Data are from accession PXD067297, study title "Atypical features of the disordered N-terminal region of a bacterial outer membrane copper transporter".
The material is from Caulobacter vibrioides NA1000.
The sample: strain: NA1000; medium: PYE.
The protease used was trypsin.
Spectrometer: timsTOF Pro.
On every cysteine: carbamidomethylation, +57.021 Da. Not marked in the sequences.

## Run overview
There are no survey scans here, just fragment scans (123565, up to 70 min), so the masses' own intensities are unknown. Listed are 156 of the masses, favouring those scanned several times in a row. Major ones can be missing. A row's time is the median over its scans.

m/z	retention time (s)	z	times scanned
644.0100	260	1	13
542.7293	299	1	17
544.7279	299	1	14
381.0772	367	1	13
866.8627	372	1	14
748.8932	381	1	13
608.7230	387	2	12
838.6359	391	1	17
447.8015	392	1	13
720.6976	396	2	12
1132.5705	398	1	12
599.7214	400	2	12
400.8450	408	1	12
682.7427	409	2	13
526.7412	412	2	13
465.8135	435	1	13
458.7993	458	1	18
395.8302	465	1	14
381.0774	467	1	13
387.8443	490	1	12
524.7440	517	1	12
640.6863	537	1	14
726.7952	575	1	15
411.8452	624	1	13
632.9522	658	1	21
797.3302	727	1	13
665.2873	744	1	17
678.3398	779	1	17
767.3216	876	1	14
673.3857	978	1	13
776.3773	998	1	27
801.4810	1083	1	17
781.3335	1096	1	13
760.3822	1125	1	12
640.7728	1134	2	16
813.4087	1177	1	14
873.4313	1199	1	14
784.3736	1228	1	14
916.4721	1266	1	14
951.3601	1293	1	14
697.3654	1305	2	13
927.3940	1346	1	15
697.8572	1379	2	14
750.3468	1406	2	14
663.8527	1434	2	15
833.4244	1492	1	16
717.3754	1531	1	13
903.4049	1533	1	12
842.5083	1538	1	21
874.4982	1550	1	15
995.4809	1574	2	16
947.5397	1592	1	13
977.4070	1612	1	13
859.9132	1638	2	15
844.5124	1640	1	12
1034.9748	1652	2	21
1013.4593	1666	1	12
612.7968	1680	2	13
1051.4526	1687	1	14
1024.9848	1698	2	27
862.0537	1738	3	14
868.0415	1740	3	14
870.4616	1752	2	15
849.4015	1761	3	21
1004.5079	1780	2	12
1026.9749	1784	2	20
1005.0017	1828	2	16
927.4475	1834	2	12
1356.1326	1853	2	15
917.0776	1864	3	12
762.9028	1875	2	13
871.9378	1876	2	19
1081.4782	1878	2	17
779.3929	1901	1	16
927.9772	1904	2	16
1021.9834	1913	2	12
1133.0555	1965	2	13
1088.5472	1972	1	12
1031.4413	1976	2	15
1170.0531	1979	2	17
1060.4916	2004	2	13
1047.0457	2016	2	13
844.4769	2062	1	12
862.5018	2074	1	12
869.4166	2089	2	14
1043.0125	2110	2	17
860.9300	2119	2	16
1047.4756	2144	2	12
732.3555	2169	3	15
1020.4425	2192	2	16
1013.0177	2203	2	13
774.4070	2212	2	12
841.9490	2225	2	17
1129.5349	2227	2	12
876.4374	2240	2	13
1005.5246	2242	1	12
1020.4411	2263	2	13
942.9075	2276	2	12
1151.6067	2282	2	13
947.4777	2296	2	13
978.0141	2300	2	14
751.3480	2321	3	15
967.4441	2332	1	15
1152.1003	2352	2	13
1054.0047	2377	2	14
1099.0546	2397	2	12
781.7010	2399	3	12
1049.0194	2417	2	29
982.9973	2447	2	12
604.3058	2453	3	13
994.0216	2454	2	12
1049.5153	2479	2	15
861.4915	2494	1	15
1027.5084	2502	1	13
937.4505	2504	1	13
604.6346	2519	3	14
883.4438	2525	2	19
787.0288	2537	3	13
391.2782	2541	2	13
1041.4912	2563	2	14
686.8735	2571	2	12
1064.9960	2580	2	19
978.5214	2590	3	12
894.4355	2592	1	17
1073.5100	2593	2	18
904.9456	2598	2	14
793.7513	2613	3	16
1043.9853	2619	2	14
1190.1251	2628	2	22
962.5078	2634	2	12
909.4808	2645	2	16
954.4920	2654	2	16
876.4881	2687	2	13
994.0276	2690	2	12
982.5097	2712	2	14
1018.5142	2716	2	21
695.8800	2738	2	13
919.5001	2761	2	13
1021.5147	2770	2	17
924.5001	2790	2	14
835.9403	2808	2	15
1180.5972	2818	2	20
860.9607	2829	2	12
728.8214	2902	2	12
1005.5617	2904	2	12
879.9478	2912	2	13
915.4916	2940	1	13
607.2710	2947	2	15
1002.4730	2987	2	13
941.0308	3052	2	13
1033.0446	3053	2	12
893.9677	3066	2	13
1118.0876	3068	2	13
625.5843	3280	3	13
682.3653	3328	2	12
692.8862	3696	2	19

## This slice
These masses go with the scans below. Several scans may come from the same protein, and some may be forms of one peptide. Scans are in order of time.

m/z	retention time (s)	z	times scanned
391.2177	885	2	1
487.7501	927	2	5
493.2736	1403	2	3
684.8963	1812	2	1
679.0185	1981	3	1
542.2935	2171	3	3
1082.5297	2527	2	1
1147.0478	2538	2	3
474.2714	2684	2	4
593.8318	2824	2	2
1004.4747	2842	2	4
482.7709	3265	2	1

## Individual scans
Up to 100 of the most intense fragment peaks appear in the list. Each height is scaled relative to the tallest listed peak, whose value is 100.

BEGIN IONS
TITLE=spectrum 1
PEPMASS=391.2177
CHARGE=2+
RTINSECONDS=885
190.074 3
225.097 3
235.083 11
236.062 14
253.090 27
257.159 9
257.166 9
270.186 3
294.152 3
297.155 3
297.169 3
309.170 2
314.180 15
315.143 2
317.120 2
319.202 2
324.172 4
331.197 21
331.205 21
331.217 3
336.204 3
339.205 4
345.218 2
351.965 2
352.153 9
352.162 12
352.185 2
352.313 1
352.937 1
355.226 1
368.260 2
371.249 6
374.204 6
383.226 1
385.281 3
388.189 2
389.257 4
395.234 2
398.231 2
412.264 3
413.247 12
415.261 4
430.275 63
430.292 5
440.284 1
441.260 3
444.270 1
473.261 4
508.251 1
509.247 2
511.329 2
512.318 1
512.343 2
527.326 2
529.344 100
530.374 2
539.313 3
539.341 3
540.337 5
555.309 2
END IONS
Assignments:
225.10 → a2
235.08 → b2-H2O
253.09 → b2
257.16 → y2-NH3
314.18 → y3-NH3
324.17 → a3
331.21 → y3
336.20 → internal-HVV
352.16 → b3
412.26 → y4-H2O
413.25 → y4-NH3
430.28 → y4
508.25 → b5
512.32 → y5-NH3
529.34 → y5
Candidate peptides:
1. DHVVGVR [probable, 90%]
From: Peptide methionine sulfoxide reductase MsrB (msrB, B8GY23)

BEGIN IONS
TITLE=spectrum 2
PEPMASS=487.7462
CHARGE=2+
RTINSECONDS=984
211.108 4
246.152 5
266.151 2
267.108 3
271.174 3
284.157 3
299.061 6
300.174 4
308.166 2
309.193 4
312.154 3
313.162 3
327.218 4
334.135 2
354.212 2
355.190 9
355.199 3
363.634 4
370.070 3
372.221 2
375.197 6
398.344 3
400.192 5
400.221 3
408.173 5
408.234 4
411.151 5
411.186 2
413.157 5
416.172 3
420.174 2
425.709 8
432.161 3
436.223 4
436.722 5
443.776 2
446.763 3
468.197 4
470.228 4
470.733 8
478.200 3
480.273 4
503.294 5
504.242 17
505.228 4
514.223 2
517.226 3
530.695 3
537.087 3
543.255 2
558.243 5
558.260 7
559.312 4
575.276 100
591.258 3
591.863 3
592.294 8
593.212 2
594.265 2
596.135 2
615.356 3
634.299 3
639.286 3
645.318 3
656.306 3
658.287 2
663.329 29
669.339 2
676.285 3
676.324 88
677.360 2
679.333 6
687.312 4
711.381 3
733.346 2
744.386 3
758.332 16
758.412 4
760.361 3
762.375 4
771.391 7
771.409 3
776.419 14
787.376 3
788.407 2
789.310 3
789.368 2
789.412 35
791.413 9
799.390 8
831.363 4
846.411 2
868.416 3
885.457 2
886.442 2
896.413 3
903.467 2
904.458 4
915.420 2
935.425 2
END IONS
Assignments:
246.15 → y2
271.17 → a3
372.22 → a4
375.20 → y3
400.22 → b4
504.24 → y4
558.26 → y5-NH3
575.28 → y5
676.32 → y6
771.39 → y7-H2O
789.41 → y7
885.46 → y8-H2O
886.44 → y8-NH3
903.47 → y8
Candidate peptides:
1. ANLTAEEAR [confident, 99%]
From: Peptide methionine sulfoxide reductase MsrB (msrB, B8GY23)

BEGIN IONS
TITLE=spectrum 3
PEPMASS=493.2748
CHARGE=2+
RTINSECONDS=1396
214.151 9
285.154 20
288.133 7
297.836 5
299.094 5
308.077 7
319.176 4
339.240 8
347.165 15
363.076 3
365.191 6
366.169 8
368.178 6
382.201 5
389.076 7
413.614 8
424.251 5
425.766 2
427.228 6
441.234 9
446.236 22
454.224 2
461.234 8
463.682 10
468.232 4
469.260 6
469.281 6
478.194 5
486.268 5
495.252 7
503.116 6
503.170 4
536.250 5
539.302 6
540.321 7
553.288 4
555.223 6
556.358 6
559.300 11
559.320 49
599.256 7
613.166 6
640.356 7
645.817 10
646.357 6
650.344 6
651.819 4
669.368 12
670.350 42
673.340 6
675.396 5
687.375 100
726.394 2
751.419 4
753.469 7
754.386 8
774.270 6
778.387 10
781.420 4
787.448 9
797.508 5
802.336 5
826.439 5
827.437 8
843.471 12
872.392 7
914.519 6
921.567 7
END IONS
Assignments:
285.15 → internal-GVQ
347.17 → y3
427.23 → b5
446.24 → y4
540.32 → b6
559.32 → y5
669.37 → y6-H2O
670.35 → y6-NH3
687.38 → y6
826.44 → y8-NH3
843.47 → y8
914.52 → y9
Candidate peptides:
1. AAGVQLVDGR [confident, 99%]
From: Pyridine nucleotide-disulfide oxidoreductase domain-containing protein 2 (CCNA_03221, A0A0H3CEC1)

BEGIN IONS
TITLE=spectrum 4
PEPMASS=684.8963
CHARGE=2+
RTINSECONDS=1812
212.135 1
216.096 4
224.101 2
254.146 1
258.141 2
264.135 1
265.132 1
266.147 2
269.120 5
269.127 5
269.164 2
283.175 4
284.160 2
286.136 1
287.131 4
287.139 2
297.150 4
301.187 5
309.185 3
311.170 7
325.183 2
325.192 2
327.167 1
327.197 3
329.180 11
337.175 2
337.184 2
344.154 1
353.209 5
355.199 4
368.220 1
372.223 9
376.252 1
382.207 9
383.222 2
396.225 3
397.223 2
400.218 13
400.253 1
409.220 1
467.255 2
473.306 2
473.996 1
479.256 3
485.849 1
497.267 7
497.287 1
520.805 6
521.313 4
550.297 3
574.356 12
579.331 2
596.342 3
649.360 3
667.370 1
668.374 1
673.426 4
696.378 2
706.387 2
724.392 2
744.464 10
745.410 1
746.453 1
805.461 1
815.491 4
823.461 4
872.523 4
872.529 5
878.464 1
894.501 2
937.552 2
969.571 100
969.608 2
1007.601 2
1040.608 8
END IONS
Assignments:
216.10 → b3
301.19 → a4
311.17 → b4-H2O
329.18 → b4
372.22 → a5
382.21 → b5-H2O
396.23 → internal-PGAAV
400.22 → b5
473.31 → y5
479.26 → b6-H2O
497.27 → b6
520.81 → y12^2
574.36 → y6
668.37 → a9
673.43 → y7
696.38 → b9
744.46 → y8
815.49 → y9
872.52 → y10
878.46 → b11-H2O
969.57 → y11
1040.61 → y12
Candidate peptides:
1. AGSLAPGAAVTVAGVK [confident, 99%]
From: Organic solvent resistance transport system Ttg2C protein (CCNA_03808, A0A0H3CE51)

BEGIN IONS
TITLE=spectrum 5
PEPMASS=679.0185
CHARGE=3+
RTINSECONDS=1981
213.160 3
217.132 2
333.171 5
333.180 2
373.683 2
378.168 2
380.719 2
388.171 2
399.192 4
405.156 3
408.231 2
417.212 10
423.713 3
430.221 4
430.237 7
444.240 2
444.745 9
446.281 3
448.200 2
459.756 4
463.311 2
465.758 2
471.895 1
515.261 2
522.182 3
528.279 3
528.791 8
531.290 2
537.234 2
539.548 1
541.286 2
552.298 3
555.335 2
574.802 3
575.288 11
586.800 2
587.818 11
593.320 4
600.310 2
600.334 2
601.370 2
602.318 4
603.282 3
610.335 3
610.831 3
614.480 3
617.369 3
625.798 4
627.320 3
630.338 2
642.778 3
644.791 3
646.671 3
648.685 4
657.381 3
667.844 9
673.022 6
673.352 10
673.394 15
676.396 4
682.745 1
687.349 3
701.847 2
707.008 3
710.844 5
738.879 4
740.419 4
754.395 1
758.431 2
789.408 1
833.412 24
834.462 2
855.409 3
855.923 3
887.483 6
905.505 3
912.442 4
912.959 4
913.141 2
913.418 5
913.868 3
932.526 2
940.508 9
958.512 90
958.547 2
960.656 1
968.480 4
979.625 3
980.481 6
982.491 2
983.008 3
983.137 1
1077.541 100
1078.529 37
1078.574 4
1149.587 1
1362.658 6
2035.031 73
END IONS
Assignments:
213.16 → b2
333.18 → y3
405.16 → internal-PFC
417.21 → y8^2
444.24 → b8^2
463.31 → b4
528.28 → b10^2
574.80 → y11^2
657.38 → b6
673.02 → p-H2O^3
673.35 → p-NH3^3
673.39 → y7
740.42 → b7-H2O
758.43 → b7
833.41 → y8
855.41 → y16^2
887.48 → b8
940.51 → b9-H2O
958.51 → b9
968.48 → y18^2
980.48 → y9
1077.54 → y10
1362.66 → b12
Candidate peptides:
1. VLLHHGTEAPFCGGLLGEK [confident, 99%]
From: Peptide methionine sulfoxide reductase MsrB (msrB, B8GY23)

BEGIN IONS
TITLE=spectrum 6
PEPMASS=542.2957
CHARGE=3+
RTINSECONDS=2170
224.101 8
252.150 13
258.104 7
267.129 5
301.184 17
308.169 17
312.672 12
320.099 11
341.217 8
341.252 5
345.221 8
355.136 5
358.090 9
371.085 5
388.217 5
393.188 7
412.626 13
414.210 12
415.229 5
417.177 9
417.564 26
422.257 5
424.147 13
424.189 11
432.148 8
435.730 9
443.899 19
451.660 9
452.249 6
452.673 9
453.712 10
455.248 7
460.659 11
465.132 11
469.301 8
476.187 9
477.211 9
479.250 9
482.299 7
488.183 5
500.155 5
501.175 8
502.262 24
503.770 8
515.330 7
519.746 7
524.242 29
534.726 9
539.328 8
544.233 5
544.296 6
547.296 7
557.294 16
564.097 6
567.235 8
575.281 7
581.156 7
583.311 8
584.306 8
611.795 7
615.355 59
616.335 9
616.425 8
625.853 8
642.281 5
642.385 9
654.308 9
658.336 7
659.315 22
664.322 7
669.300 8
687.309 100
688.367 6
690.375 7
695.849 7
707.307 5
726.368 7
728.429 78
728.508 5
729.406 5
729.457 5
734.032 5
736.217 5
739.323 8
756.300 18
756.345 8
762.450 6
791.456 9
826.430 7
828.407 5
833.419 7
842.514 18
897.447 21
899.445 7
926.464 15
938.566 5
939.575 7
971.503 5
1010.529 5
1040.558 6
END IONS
Assignments:
301.18 → y3
308.17 → internal-HGL
341.22 → internal-IIN
388.22 → y4
502.26 → y5
524.24 → b5
659.32 → a6
669.30 → b6-H2O
687.31 → b6
728.43 → y7
897.45 → b8
938.57 → y9
939.58 → y9 13C
1010.53 → b9
Candidate peptides:
1. THGLDYPLIINSGPK [confident, 99%]
From: HAD family hydrolase (CCNA_02548, A0A0H3CA24)

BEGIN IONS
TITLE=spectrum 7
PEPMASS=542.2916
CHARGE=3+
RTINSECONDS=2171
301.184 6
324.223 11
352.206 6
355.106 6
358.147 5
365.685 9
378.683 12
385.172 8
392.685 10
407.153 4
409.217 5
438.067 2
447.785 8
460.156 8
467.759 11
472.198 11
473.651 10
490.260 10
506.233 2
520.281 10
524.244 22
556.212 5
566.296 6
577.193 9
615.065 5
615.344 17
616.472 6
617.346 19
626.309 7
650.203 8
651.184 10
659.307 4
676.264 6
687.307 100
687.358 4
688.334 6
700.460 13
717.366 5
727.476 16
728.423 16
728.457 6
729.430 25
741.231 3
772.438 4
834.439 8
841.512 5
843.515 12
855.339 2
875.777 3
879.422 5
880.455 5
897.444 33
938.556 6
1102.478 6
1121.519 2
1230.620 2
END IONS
Same precursor as scan 6 and at about the same time. The peaks in common include scan 6's b5, b6, b8, y3, y7 and y9.
Assignments:
301.18 → y3
392.69 → b7^2
409.22 → b4
506.23 → b5-H2O
524.24 → b5
615.34 → y6
659.31 → a6
687.31 → b6
728.42 → y7
841.51 → y8
897.44 → b8
938.56 → y9
Candidate peptides:
1. THGLDYPLIINSGPK [confident, 99%]
From: HAD family hydrolase (CCNA_02548, A0A0H3CA24)

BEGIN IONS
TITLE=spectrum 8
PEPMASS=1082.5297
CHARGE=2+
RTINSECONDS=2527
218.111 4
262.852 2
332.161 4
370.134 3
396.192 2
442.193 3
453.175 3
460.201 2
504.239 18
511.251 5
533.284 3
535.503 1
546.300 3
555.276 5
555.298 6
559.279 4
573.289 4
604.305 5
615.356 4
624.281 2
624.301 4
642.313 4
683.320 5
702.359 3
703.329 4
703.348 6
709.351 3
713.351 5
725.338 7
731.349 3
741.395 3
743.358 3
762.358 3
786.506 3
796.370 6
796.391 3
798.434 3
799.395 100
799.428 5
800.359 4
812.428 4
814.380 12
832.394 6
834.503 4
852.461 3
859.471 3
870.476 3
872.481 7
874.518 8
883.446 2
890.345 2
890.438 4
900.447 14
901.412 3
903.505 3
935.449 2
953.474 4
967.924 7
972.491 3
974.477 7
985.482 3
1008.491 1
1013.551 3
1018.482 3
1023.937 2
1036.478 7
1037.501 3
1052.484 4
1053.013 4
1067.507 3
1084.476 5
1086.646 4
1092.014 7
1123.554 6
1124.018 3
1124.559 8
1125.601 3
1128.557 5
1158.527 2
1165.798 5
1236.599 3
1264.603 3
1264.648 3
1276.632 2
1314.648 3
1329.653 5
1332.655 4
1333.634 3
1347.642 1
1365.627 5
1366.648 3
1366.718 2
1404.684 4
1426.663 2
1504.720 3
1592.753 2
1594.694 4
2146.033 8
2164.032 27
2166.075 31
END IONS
Assignments:
442.19 → b5-H2O
460.20 → b5
504.24 → y4
555.28 → b6-H2O
573.29 → b6
642.31 → b7-H2O
743.36 → b8-H2O
796.39 → y15^2
799.40 → y7
814.38 → b9-H2O
832.39 → b9
900.45 → y8
974.48 → y19^2
1008.49 → a11
1018.48 → b11-H2O
1036.48 → b11
1128.56 → y10
1236.60 → a13
1264.60 → b13
1314.65 → y12-H2O
1332.66 → y12
1347.64 → b14-H2O
1365.63 → b14
1504.72 → y14
2164.03 → p
Candidate peptides:
1. TDAATLSTAGFDLTPPTEAER [probable, 90%]
From: Peptide methionine sulfoxide reductase MsrB (msrB, B8GY23)

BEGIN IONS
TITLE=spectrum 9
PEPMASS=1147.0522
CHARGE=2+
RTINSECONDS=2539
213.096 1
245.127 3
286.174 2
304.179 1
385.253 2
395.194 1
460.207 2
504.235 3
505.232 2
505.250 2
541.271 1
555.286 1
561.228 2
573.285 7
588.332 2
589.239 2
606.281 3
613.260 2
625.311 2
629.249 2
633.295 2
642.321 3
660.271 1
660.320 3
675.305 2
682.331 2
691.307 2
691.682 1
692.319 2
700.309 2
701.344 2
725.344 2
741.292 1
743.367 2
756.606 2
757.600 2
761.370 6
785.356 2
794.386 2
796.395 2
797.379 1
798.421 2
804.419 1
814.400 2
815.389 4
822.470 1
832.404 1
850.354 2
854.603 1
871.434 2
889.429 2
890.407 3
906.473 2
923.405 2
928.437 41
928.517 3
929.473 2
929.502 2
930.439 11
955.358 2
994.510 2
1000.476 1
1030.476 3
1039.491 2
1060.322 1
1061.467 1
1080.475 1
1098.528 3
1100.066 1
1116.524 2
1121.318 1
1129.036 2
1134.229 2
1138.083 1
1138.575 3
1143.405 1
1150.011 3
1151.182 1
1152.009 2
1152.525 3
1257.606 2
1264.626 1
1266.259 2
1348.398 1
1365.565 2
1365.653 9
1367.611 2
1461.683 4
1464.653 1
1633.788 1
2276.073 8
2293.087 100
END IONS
Relative to scan 8, this peptide measures about 129.05 Da heavier. The peaks in common include scan 8's b5, b6, b9, b13 and b14. Shifted by that mass: scan 8's y4 to 633.30 (y5 here), y7 to 928.44 (y8 here), y10 to 1257.61 (y11 here), y12 to 1461.68 (y13 here), y14 to 1633.79 (y15 here).
Assignments:
460.21 → b5
504.24 → y4
555.29 → b6-H2O
573.29 → b6
633.30 → y5
642.32 → b7-H2O
660.32 → b7
743.37 → b8-H2O
761.37 → b8
814.40 → b9-H2O
832.40 → b9
889.43 → b10
928.44 → y8
1030.48 → y20-NH3^2
1257.61 → y11
1264.63 → b13
1365.65 → b14
1461.68 → y13
1633.79 → y15
2293.09 → p
Candidate peptides:
1. TDAATLSTAGFDLTPPTEAERE [probable, 90%]
From: Peptide methionine sulfoxide reductase MsrB (msrB, B8GY23)

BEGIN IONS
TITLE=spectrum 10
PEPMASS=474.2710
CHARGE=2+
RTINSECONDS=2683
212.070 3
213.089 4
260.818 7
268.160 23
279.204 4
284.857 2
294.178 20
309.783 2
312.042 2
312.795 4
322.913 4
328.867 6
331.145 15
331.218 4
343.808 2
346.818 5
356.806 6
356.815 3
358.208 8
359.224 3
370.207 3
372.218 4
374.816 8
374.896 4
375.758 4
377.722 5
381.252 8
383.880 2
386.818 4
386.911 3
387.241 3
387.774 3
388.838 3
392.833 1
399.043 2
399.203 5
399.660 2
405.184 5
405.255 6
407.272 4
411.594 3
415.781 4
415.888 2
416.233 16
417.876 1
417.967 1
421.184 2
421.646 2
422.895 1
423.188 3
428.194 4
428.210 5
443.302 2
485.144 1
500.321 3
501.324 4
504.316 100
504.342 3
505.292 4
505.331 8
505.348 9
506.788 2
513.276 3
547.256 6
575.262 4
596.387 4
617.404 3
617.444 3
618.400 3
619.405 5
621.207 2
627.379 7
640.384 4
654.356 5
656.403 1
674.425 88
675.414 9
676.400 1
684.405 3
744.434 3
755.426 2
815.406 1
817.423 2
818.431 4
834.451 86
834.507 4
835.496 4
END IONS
Assignments:
294.18 → y2
331.15 → b3
381.25 → internal-GLPL
407.27 → y3
428.19 → internal-CGLP
504.32 → y4
617.40 → y5
654.36 → b6
674.43 → y6
817.42 → y7-NH3
834.45 → y7
Candidate peptides:
1. LCGLPLFK [confident, 99%]
From: Peptide methionine sulfoxide reductase MsrB (msrB, B8GY23)

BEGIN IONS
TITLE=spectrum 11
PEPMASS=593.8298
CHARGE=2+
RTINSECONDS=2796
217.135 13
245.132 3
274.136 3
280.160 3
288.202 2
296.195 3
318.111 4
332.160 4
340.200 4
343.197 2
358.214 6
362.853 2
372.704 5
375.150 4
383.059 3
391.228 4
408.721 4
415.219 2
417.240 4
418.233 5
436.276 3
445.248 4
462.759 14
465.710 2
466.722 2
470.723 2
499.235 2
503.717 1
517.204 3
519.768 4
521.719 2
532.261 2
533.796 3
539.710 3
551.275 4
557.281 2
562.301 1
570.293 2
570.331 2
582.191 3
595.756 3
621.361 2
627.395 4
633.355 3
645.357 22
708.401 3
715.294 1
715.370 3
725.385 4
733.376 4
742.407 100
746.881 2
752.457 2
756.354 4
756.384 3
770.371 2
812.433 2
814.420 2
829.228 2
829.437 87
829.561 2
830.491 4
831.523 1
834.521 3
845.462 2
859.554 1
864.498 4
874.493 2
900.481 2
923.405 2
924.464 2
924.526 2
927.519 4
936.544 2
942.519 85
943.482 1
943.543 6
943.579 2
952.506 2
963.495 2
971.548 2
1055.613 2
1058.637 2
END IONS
Assignments:
217.14 → a2
245.13 → b2
340.20 → b3-H2O
358.21 → b3
415.22 → y7^2
417.24 → y3
445.25 → b4
462.76 → y8-H2O^2
645.36 → y5
725.39 → y6-NH3
742.41 → y6
829.44 → y7
924.53 → y8-H2O
942.52 → y8
1055.61 → y9
Candidate peptides:
1. MILSPLDLER [confident, 99%]
From: Pyridine nucleotide-disulfide oxidoreductase domain-containing protein 2 (CCNA_03221, A0A0H3CEC1)

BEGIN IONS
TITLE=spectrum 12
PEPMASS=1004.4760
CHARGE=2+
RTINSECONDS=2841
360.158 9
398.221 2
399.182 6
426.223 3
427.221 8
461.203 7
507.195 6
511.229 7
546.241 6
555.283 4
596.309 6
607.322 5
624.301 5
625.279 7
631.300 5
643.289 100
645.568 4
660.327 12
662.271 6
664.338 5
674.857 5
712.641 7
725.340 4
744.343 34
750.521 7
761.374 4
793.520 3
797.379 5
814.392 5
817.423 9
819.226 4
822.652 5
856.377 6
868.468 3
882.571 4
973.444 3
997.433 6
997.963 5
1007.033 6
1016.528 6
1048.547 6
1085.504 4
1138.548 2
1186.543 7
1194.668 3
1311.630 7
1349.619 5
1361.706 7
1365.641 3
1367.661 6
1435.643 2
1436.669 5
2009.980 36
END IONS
Relative to scan 8, this peptide measures about 156.11 Da lighter. Recurring here: that scan's b14. Shifted by that mass: scan 8's y7 to 643.29 (y6 here), y8 to 744.34 (y7 here).
Assignments:
427.22 → internal-DLTP
546.24 → y5
555.28 → b6-H2O
625.28 → y6-H2O
643.29 → y6
660.33 → b7
744.34 → y7
761.37 → b8
814.39 → b9-H2O
1365.64 → b14
1435.64 → y14
Candidate peptides:
1. TDAATLSTAGFDLTPPTEAE [probable, 90%]
From: Peptide methionine sulfoxide reductase MsrB (msrB, B8GY23)

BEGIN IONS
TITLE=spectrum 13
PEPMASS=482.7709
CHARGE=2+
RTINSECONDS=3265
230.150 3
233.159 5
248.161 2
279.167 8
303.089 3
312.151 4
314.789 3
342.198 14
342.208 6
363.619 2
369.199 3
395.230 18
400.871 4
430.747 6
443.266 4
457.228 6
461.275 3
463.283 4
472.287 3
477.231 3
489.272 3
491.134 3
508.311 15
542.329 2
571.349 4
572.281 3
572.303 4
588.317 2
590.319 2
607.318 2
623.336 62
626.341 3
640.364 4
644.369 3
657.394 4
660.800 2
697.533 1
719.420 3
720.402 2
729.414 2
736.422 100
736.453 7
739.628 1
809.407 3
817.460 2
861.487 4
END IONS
Assignments:
230.15 → y2-H2O
248.16 → y2
342.20 → b3
395.23 → y3
457.23 → b4
477.23 → internal-DLFT
489.27 → internal-LDLF
508.31 → y4
623.34 → y5
736.42 → y6
Candidate peptides:
1. DLLDLFTK [confident, 99%]
From: Pyridine nucleotide-disulfide oxidoreductase domain-containing protein 2 (CCNA_03221, A0A0H3CEC1)

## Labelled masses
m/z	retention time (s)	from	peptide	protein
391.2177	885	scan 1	DHVVGVR	msrB
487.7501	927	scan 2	ANLTAEEAR	msrB
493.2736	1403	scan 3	AAGVQLVDGR	Pyridine nucleotide-disulfide oxidoreductase domain-containing protein 2 (A0A0H3CEC1)
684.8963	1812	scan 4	AGSLAPGAAVTVAGVK	Organic solvent resistance transport system Ttg2C protein (A0A0H3CE51)
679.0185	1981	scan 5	VLLHHGTEAPFCGGLLGEK	msrB
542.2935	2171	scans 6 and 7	THGLDYPLIINSGPK	HAD family hydrolase (A0A0H3CA24)
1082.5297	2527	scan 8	TDAATLSTAGFDLTPPTEAER	msrB
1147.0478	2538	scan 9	TDAATLSTAGFDLTPPTEAERE	msrB
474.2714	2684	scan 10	LCGLPLFK	msrB
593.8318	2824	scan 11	MILSPLDLER	Pyridine nucleotide-disulfide oxidoreductase domain-containing protein 2 (A0A0H3CEC1)
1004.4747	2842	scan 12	TDAATLSTAGFDLTPPTEAE	msrB
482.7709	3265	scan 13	DLLDLFTK	Pyridine nucleotide-disulfide oxidoreductase domain-containing protein 2 (A0A0H3CEC1)

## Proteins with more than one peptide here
- Scans 1, 2, 5, 8, 9, 10 and 12: 7 peptides of Peptide methionine sulfoxide reductase MsrB (msrB, B8GY23). These scans cover residues 2-23, 27-54, 63-70 and 91-97 of its 159 residues.
- Scans 3, 11 and 13: 3 peptides of Pyridine nucleotide-disulfide oxidoreductase domain-containing protein 2 (CCNA_03221, A0A0H3CEC1). These scans cover residues 176-183, 279-288 and 454-463 of its 543 residues.